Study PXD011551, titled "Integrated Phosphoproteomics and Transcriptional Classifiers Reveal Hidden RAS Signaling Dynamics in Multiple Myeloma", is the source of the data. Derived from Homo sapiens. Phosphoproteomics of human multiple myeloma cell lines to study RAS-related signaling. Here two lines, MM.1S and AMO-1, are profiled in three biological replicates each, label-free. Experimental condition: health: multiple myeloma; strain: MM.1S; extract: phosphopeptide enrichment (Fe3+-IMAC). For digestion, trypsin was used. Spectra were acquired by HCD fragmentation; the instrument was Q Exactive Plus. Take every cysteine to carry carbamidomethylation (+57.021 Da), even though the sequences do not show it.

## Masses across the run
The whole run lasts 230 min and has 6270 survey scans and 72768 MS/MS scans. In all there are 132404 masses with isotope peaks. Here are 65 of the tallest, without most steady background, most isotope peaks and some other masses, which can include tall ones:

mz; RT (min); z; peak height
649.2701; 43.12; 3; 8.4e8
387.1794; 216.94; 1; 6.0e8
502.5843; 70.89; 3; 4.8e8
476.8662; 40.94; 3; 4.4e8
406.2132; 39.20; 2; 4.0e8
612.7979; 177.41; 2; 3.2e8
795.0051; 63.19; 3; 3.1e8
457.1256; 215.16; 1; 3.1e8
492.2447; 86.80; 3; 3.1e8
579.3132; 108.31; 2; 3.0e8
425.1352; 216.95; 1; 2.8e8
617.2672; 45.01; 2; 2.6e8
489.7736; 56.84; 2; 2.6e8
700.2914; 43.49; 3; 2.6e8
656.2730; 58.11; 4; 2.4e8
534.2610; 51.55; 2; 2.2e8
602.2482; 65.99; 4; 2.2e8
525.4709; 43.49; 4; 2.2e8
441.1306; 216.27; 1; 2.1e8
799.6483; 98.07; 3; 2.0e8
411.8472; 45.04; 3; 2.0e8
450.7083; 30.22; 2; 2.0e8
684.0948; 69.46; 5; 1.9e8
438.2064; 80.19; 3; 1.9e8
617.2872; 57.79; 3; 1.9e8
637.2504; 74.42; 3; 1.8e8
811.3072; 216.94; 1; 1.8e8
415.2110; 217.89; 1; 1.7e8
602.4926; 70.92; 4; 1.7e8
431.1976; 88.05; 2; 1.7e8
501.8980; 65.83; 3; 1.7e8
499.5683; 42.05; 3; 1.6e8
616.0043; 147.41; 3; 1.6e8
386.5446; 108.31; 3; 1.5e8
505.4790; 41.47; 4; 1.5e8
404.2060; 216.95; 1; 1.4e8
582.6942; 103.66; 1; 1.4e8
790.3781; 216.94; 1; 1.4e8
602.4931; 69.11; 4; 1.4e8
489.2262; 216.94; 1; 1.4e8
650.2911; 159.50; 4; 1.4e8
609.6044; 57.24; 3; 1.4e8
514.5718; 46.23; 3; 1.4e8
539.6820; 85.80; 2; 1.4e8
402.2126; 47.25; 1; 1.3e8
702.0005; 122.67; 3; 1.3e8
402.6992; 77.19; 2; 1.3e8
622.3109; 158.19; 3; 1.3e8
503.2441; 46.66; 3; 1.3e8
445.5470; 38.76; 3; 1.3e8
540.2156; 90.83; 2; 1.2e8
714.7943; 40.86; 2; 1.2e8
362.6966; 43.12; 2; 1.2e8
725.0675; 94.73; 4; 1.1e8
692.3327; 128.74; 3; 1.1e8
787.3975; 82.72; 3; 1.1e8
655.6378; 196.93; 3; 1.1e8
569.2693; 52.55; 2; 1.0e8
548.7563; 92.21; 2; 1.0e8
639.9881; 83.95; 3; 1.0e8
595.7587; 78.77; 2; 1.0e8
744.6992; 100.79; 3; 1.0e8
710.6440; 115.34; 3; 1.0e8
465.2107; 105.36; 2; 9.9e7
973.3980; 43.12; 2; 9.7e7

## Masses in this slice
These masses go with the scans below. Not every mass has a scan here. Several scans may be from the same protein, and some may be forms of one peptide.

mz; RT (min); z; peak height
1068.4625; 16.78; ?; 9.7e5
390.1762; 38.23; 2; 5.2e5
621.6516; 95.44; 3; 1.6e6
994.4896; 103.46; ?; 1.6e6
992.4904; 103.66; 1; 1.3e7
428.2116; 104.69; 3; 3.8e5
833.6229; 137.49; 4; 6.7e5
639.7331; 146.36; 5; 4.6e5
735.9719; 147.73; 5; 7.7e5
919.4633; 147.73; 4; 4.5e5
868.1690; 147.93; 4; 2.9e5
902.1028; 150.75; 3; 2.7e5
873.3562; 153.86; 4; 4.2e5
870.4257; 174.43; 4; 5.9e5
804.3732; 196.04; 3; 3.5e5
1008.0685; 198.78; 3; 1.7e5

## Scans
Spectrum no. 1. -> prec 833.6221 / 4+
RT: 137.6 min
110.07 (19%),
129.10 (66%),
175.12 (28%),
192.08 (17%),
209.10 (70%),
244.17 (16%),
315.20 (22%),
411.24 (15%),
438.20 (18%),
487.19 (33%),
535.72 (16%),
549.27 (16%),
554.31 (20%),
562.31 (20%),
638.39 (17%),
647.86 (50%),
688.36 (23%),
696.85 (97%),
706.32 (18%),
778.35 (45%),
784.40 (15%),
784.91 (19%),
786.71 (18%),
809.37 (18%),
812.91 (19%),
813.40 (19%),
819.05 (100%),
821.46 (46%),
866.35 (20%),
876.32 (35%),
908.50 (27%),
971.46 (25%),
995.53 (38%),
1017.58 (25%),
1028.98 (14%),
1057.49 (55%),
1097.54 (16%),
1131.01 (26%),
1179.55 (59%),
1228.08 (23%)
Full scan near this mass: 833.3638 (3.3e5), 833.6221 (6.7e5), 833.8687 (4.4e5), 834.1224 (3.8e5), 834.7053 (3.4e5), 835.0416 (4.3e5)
Ion assignments:
- H immonium, 110.07
- y1, 175.12
- b2, 209.10
- y7++, 411.24
- b8-H3PO4++, 438.20
- b8++, 487.19
- b9++, 535.72
- y4, 554.31
- y10++, 562.31
- b7-H3PO4, 778.35
- y22+++, 786.71
- y15++, 812.91
- y23+++, 819.05
- y7, 821.46
- b7, 876.32
- y8, 908.50
- y18++, 971.46
- y9, 995.53
- y19++, 1028.98
- y20++, 1057.49
- y21++, 1131.01
- y22++, 1179.55
- y23++, 1228.08
Best match: AHS(ph)EKDQPPFGDSDDSVEADKSSPGIHLER with an M+1 precursor (90%)
From: Mediator of DNA damage checkpoint protein 1 (MDC1, Q14676)

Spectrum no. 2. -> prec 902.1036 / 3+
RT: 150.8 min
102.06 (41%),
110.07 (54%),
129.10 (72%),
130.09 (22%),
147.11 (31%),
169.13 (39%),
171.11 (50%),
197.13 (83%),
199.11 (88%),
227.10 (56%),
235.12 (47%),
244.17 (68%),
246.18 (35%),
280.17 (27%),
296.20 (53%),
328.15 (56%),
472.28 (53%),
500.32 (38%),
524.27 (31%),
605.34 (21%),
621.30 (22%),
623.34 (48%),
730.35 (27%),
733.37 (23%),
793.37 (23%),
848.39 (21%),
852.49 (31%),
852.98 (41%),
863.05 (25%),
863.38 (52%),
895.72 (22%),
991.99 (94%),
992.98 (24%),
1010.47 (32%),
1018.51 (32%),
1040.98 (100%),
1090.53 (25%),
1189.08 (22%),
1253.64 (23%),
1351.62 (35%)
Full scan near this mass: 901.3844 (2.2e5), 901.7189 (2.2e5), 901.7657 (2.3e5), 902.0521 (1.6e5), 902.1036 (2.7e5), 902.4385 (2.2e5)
Ion assignments:
- E immonium, 102.06
- H immonium, 110.07
- y1-H2O, 129.10
- y1-NH3, 130.09
- y1, 147.11
- int. PV-CO, 169.13
- a2, 171.11
- int. PV, 197.13
- b2, 199.11
- int. PE, 227.10
- int. PH, 235.12
- y2, 244.17
- int. PVV, 296.20
- b3, 328.15
- b5, 524.27
- y5, 621.30
- b6, 623.34
- y14++, 793.37
- y19-H3PO4++, 991.99
- y19++, 1040.98
- b21++, 1090.53
- y12-H3PO4, 1253.64
- y12, 1351.62
Best match: TPEPVVPTAPEPHPTTSTDQPVT(ph)PK with an M+1 precursor (70%); TPEPVVPTAPEPHPTTS(ph)TDQPVTPK with an M+1 precursor (10%); anything else (20%)
The peaks do not settle the modification site.
From: Mediator of DNA damage checkpoint protein 1 (MDC1, Q14676), if the peptide is right

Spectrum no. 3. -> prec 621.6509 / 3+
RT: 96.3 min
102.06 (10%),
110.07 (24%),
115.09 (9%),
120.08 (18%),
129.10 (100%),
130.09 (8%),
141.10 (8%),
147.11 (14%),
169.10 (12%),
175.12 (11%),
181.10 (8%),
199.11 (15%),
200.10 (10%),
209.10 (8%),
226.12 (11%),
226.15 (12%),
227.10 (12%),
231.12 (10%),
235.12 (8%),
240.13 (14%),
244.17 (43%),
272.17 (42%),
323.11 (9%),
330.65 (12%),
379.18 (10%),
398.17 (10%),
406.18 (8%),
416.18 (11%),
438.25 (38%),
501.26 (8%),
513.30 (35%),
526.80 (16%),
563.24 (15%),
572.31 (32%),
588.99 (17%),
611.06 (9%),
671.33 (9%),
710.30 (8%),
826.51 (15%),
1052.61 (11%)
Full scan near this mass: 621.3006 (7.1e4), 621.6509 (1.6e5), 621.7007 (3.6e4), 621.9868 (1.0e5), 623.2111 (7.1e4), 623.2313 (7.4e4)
Ion assignments:
- E immonium, 102.06
- y1-H2O, 129.10
- y1-NH3, 130.09
- y1, 147.11
- y2-H2O, 226.15
- y2, 244.17
- b7++, 406.18
- y5, 513.30
- y10++, 526.80
- parent-H3PO4+++, 588.99
- b6, 710.30
- y8, 826.51
- y10, 1052.61
Best match: NRSS(ph)GKTPETLVPTAPK (40%); NRS(ph)SGKTPETLVPTAPK (35%); NRSSGKT(ph)PETLVPTAPK (10%)
The peaks do not settle the modification site.
From: Mediator of DNA damage checkpoint protein 1 (MDC1, Q14676)

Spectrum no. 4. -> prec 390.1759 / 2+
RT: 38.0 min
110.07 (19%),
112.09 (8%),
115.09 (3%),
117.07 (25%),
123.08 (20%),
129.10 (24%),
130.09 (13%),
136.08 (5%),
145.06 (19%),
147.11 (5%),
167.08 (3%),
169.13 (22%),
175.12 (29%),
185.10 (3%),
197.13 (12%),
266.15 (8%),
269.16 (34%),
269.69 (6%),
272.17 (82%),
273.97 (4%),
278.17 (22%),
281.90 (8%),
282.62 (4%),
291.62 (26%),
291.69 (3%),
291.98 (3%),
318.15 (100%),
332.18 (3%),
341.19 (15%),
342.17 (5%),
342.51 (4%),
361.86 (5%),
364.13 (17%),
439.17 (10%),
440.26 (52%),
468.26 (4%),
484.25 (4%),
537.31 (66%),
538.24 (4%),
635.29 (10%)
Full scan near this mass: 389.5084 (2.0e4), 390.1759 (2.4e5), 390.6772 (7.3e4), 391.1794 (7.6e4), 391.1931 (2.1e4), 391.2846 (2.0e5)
Ion assignments:
- R-NH3 immonium, 112.09
- a2, 117.07
- b2, 145.06
- int. PV-CO, 169.13
- y1, 175.12
- int. PV, 197.13
- y5-H3PO4++, 269.16
- y2, 272.17
- y5++, 318.15
- int. PVS(ph), 364.13
- y3, 439.17
- y4-H3PO4, 440.26
- y5-H3PO4, 537.31
- y4, 538.24
- y5, 635.29
Best match: GSPVS(ph)PR (99%)
From: Mediator of DNA damage checkpoint protein 1 (MDC1, Q14676)

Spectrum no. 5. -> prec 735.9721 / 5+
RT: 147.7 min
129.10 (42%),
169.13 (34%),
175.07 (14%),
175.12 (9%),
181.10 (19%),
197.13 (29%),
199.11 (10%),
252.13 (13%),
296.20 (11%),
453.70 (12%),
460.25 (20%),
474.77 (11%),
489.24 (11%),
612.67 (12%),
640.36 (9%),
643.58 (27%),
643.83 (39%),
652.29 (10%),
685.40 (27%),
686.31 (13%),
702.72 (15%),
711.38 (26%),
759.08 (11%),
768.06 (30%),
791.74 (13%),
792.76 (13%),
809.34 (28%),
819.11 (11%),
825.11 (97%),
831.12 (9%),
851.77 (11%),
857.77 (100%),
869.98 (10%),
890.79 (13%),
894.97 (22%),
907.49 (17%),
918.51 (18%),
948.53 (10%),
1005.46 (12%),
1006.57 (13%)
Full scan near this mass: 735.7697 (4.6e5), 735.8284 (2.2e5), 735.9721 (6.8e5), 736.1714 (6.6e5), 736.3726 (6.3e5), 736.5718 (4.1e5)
Ion assignments:
- b2, 175.07
- y1, 175.12
- int. PVV, 296.20
- b8++, 453.70
- y4, 460.25
- y6, 685.40
- y20+++, 768.06
- y21+++, 791.74
- b7, 809.34
- y23+++, 857.77
- y24+++, 890.79
- b9-H3PO4, 907.49
- b9, 1005.46
Best match: SSVKT(ph)PEPVVPTAPELRPSTSTDRPVT(ph)PKPTSR with an M+1 precursor (40%); SSVKT(ph)PEPVVPTAPELRPS(ph)TSTDRPVTPKPTSR with an M+1 precursor (10%); SSVKT(ph)PEPVVPTAPELRPSTS(ph)TDRPVTPKPTSR with an M+1 precursor (10%); SSVKT(ph)PEPVVPT(ph)APELRPSTSTDRPVTPKPTSR with an M+1 precursor (5%); anything else (35%)
The peaks do not settle the modification site.
From: Mediator of DNA damage checkpoint protein 1 (MDC1, Q14676), if the peptide is right

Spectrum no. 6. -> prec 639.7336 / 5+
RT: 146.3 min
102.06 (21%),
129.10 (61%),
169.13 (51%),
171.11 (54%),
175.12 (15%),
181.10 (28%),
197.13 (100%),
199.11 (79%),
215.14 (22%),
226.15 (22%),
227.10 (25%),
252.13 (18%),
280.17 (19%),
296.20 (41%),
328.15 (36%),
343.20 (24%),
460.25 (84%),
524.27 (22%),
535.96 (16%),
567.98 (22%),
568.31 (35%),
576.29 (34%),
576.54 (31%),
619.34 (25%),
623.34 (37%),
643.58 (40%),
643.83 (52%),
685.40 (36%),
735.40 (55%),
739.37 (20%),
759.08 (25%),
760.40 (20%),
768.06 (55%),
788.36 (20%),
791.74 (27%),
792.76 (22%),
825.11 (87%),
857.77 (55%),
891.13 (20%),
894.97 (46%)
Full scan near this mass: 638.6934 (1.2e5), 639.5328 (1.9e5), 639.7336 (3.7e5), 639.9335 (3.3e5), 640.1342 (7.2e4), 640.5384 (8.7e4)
Ion assignments:
- E immonium, 102.06
- a2, 171.11
- y1, 175.12
- b2-H2O, 181.10
- b2, 199.11
- int. PVV, 296.20
- b3, 328.15
- y6++, 343.20
- y4, 460.25
- b5, 524.27
- b6, 623.34
- y6, 685.40
- y23+++, 857.77
Best match: TPEPVVPT(ph)APELRPSTSTDRPVTPKPTSR with an M+1 precursor (25%); TPEPVVPTAPELRPS(ph)TSTDRPVTPKPTSR with an M+1 precursor (20%); TPEPVVPTAPELRPSTS(ph)TDRPVTPKPTSR with an M+1 precursor (15%); TPEPVVPTAPELRPSTSTDRPVT(ph)PKPTSR with an M+1 precursor (15%); anything else (25%)
The peaks do not settle the modification site.
From: Mediator of DNA damage checkpoint protein 1 (MDC1, Q14676), if the peptide is right

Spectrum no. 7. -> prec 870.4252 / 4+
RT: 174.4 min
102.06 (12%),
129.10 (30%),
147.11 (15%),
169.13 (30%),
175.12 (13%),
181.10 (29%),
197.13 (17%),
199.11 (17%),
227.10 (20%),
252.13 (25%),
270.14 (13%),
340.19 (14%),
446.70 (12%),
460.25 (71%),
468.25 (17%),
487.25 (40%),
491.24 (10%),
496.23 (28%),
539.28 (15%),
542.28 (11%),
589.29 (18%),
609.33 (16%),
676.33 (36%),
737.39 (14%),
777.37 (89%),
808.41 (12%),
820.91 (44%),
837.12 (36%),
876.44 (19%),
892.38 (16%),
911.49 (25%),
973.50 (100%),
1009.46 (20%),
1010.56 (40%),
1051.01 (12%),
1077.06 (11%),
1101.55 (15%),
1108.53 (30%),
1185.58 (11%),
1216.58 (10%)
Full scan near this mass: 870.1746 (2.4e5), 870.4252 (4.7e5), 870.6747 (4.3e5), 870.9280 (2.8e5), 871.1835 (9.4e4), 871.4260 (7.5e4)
Ion assignments:
- E immonium, 102.06
- int. VP-CO, 169.13
- y1, 175.12
- int. PT-H2O, 181.10
- int. VP, 197.13
- int. PT, 199.11
- int. PE, 227.10
- int. PTA-H2O, 252.13
- int. PTA, 270.14
- int. PEL, 340.19
- b8-H2O++, 446.70
- y4, 460.25
- int. PELQ, 468.25
- y9++, 487.25
- b9-H2O++, 496.23
- int. PELQA, 539.28
- y10-H2O++, 542.28
- y5, 589.29
- int. PTAPEL, 609.33
- y6, 676.33
- y7, 777.37
- y8, 876.44
- b8-H2O, 892.38
- b9-H3PO4, 911.49
- y9, 973.50
- b9, 1009.46
- b10-H3PO4, 1010.56
- y20++, 1051.01
- y10, 1101.55
- b10, 1108.53
- y23++, 1185.58
- y11, 1216.58
Best match: SSVKT(ph)PETVVPTAPELQASASTDQPVTSEPTSR with an M+1 precursor (50%); SS(ph)VKTPETVVPTAPELQASASTDQPVTSEPTSR with an M+1 precursor (20%); S(ph)SVKTPETVVPTAPELQASASTDQPVTSEPTSR with an M+1 precursor (15%)
The peaks do not settle the modification site.
From: Mediator of DNA damage checkpoint protein 1 (MDC1, Q14676)

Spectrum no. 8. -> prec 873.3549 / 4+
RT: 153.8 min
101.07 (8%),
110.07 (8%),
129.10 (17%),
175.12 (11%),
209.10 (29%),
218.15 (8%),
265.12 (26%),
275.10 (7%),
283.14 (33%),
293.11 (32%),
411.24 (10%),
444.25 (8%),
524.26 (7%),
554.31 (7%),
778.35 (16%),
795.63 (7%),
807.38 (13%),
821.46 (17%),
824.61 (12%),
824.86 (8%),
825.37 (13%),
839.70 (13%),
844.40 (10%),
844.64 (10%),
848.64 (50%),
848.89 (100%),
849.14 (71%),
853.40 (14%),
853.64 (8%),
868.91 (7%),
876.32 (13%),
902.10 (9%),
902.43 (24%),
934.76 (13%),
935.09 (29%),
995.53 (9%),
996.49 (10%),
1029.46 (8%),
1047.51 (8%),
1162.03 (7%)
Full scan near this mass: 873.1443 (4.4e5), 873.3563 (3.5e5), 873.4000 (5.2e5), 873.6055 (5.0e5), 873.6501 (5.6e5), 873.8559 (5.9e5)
Ion assignments:
- Q immonium, 101.07
- H immonium, 110.07
- y1, 175.12
- b2, 209.10
- y7++, 411.24
- y4, 554.31
- b7-H3PO4, 778.35
- y7, 821.46
- y15-NH3++, 844.40
- b7, 876.32
- y9, 995.53
Best match: AHS(ph)EKDQPPFGDS(ph)DDS(ph)VEADKSSPGIHLER (25%); AHS(ph)EKDQPPFGDSDDS(ph)VEADKSS(ph)PGIHLER (10%); AHS(ph)EKDQPPFGDS(ph)DDSVEADKSS(ph)PGIHLER (10%); AHS(ph)EKDQPPFGDSDDSVEADKS(ph)S(ph)PGIHLER (10%); anything else (45%)
The peaks do not settle the modification site.
From: Mediator of DNA damage checkpoint protein 1 (MDC1, Q14676), if the peptide is right

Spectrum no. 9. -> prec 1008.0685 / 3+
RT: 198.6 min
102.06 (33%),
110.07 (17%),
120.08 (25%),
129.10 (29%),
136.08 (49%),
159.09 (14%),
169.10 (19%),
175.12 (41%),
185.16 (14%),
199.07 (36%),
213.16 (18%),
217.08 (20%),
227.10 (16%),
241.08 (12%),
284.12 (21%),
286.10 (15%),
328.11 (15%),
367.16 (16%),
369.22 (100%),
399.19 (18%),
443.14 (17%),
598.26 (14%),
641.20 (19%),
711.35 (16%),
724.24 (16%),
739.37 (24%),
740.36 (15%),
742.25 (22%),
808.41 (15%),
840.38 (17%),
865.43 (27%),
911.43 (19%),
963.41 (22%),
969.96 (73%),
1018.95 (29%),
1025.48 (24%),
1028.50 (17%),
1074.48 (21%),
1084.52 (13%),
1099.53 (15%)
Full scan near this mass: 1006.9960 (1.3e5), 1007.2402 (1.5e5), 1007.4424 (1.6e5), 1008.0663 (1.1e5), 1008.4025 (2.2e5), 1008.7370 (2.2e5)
Ion assignments:
- a1, 102.06
- H immonium, 110.07
- F immonium, 120.08
- Y immonium, 136.08
- y1, 175.12
- b2-H2O, 199.07
- b2, 217.08
- b3-H2O, 328.11
- y3, 369.22
- b4-H2O, 443.14
- int. PFDTH, 598.26
- int. PFDTHL, 711.35
- y7-H3PO4, 808.41
- y8-H3PO4, 865.43
- y8, 963.41
- y17-H3PO4++, 969.96
- y17++, 1018.95
- y9-H3PO4, 1028.50
- y19-H3PO4++, 1084.52
- y10-H3PO4, 1099.53
Best match: ESEDS(ph)ETQPFDTHLEAYGPCLS(ph)PPR (55%); ES(ph)EDSETQPFDTHLEAYGPCLS(ph)PPR (25%); ESEDSET(ph)QPFDTHLEAYGPCLS(ph)PPR (10%)
The peaks do not settle the modification site.
From: Mediator of DNA damage checkpoint protein 1 (MDC1, Q14676)

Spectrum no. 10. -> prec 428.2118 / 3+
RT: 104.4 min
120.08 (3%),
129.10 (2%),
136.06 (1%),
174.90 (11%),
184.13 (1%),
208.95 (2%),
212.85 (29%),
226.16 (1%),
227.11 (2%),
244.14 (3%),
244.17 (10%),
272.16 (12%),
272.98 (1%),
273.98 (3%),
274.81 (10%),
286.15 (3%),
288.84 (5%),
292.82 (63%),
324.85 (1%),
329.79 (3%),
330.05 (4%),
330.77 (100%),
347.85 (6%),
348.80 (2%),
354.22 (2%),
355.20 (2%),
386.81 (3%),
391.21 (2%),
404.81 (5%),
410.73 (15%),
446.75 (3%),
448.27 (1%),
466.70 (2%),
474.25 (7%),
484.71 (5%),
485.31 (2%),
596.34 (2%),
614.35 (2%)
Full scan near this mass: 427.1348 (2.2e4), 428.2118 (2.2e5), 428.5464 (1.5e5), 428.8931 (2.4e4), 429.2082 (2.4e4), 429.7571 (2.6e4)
Ion assignments:
- F immonium, 120.08
- y1-H2O, 129.10
- y2-H2O, 226.16
- b2-NH3, 227.11
- b2, 244.14
- y2, 244.17
- b5-H3PO4++, 286.15
- y3-H2O, 354.22
- y3-NH3, 355.20
- b3, 391.21
- b4-H3PO4, 474.25
- y4, 485.31
- y5-H2O, 596.34
- y5, 614.35
Best match: SRFT(ph)PELQPK (90%)
From: Mediator of DNA damage checkpoint protein 1 (MDC1, Q14676)

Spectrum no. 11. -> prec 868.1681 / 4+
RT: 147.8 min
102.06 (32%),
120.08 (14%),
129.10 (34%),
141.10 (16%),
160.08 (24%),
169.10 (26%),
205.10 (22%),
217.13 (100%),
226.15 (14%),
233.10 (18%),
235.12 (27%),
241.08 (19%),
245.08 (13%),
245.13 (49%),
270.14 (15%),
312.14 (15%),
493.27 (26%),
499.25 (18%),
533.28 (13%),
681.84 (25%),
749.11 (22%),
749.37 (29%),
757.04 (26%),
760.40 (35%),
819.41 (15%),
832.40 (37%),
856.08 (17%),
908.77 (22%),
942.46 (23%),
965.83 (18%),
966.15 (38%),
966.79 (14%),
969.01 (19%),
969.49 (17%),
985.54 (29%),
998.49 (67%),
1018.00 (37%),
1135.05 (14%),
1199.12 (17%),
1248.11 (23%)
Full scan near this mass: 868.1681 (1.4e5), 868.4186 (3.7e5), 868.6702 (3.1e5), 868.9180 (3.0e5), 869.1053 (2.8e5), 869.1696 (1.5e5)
Ion assignments:
- E immonium, 102.06
- F immonium, 120.08
- int. PA-CO, 141.10
- int. PA, 169.10
- a2, 205.10
- int. PF-CO, 217.13
- int. PK, 226.15
- b2, 233.10
- int. PH, 235.12
- int. PF, 245.13
- int. PAT, 270.14
- b3-H2O, 312.14
- y9++, 493.27
- int. PATSAA, 499.25
- y12++, 681.84
- y21+++, 757.04
- y7, 760.40
- y23+++, 832.40
- y24+++, 856.08
- y26+++, 908.77
- y27+++, 942.46
- y19-H3PO4++, 969.01
- y9, 985.54
- y29+++, 998.49
- y19++, 1018.00
- y21++, 1135.05
- y23-H3PO4++, 1199.12
- y23++, 1248.11
Best match: MTPFPATSAAPEPHPSTSTAQPVT(ph)PKPTSQATR (75%); MTPFPATSAAPEPHPSTS(ph)TAQPVTPKPTSQATR (5%); anything else (20%)
The peaks do not settle the modification site.
From: Mediator of DNA damage checkpoint protein 1 (MDC1, Q14676), if the peptide is right

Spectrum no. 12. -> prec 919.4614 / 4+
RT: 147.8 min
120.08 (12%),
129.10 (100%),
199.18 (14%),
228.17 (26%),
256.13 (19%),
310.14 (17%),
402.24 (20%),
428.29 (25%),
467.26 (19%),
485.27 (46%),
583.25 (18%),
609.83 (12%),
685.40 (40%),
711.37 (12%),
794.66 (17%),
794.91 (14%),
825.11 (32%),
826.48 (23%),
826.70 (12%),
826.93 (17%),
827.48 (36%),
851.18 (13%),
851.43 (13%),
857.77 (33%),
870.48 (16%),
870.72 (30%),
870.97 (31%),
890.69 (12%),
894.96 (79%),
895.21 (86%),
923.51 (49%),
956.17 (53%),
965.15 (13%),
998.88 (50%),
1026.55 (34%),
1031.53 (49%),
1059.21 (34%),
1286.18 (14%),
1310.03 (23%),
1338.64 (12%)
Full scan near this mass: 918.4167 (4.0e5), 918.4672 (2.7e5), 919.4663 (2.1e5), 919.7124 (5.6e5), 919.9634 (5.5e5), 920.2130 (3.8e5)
Ion assignments:
- b3-H2O, 256.13
- b4, 402.24
- b5-H3PO4, 485.27
- b5, 583.25
- y10++, 609.83
- y6, 685.40
- b7-H3PO4, 711.37
- y30++++, 851.18
- y30++++ isotope, 851.43
- y23+++, 857.77
- parent-H3PO4++++, 894.96
- parent-H3PO4++++ isotope, 895.21
- y26+++, 956.17
- y28+++, 1031.53
Best match: SSVKT(ph)PEPVVPTAPELRPSTSTDRPVT(ph)PKPTSR (20%); S(ph)SVKTPEPVVPTAPELRPSTSTDRPVT(ph)PKPTSR (15%); SS(ph)VKTPEPVVPTAPELRPSTSTDRPVT(ph)PKPTSR (15%); anything else (50%)
The peaks do not settle the modification site.
From: Mediator of DNA damage checkpoint protein 1 (MDC1, Q14676), if the peptide is right

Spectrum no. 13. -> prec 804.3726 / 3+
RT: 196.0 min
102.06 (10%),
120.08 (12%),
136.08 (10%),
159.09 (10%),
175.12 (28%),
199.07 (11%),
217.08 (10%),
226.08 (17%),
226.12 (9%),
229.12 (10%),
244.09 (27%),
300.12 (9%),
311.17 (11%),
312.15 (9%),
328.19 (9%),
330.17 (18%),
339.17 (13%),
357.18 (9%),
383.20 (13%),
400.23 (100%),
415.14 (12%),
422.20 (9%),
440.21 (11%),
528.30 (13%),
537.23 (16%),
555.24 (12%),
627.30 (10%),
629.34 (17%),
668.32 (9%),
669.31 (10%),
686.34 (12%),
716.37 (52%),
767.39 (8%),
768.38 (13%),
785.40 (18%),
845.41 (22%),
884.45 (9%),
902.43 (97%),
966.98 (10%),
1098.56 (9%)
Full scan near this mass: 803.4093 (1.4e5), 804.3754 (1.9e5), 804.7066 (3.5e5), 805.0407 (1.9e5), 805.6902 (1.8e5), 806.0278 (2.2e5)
Ion assignments:
- a1, 102.06
- y1, 175.12
- int. TD-H2O, 199.07
- int. TD, 217.08
- b2-H2O, 226.08
- int. QP, 226.12
- int. DL, 229.12
- b2, 244.09
- int. LTD-H2O, 312.15
- int. DLV, 328.19
- int. LTD, 330.17
- b3-H2O, 339.17
- b3, 357.18
- y3-NH3, 383.20
- y3, 400.23
- b4-H2O, 440.21
- b5-H2O, 555.24
- y5, 629.34
- b6-H2O, 668.32
- b6-NH3, 669.31
- b6, 686.34
- y6, 716.37
- b7-H2O, 767.39
- b7-NH3, 768.38
- b7, 785.40
- y7, 845.41
- y8, 902.43
- y10-H3PO4, 1098.56
Best match: ENLTDLVVDTDT(ph)LGESTQPQR (85%); ENLTDLVVDT(ph)DTLGESTQPQR (10%)
The peaks do not settle the modification site.
From: Mediator of DNA damage checkpoint protein 1 (MDC1, Q14676)

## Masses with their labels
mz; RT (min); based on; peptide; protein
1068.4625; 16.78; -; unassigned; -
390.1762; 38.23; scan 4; GSPVS(ph)PR; MDC1
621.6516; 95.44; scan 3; NRSS(ph)GKTPETLVPTAPK (site uncertain); MDC1
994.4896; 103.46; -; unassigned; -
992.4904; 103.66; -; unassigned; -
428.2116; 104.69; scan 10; SRFT(ph)PELQPK; MDC1
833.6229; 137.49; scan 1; AHS(ph)EKDQPPFGDSDDSVEADKSSPGIHLER with an M+1 precursor; MDC1
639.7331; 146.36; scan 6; TPEPVVPT(ph)APELRPSTSTDRPVTPKPTSR with an M+1 precursor (only a guess); MDC1, if the peptide is right
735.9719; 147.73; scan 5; SSVKT(ph)PEPVVPTAPELRPSTSTDRPVT(ph)PKPTSR with an M+1 precursor (only a guess); MDC1, if the peptide is right
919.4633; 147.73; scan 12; SSVKT(ph)PEPVVPTAPELRPSTSTDRPVT(ph)PKPTSR (only a guess); MDC1, if the peptide is right
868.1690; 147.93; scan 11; MTPFPATSAAPEPHPSTSTAQPVT(ph)PKPTSQATR (uncertain); MDC1, if the peptide is right
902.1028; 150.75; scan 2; TPEPVVPTAPEPHPTTSTDQPVT(ph)PK with an M+1 precursor (uncertain); MDC1, if the peptide is right
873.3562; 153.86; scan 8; AHS(ph)EKDQPPFGDS(ph)DDS(ph)VEADKSSPGIHLER (only a guess); MDC1, if the peptide is right
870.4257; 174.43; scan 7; SSVKT(ph)PETVVPTAPELQASASTDQPVTSEPTSR with an M+1 precursor (site uncertain); MDC1
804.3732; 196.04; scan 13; ENLTDLVVDTDT(ph)LGESTQPQR (site uncertain); MDC1
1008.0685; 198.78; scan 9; ESEDS(ph)ETQPFDTHLEAYGPCLS(ph)PPR (site uncertain); MDC1

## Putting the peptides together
- Scans 1, 3, 4, 7, 9, 10 and 13: 7 peptides of Mediator of DNA damage checkpoint protein 1 (MDC1, Q14676). These scans cover residues 483-512, 643-663, 759-783, 994-1000, 1397-1413, 1481-1513 and 1797-1806 of its 2089 residues. Scans 2, 5, 6, 8, 11 and 12 may belong here too.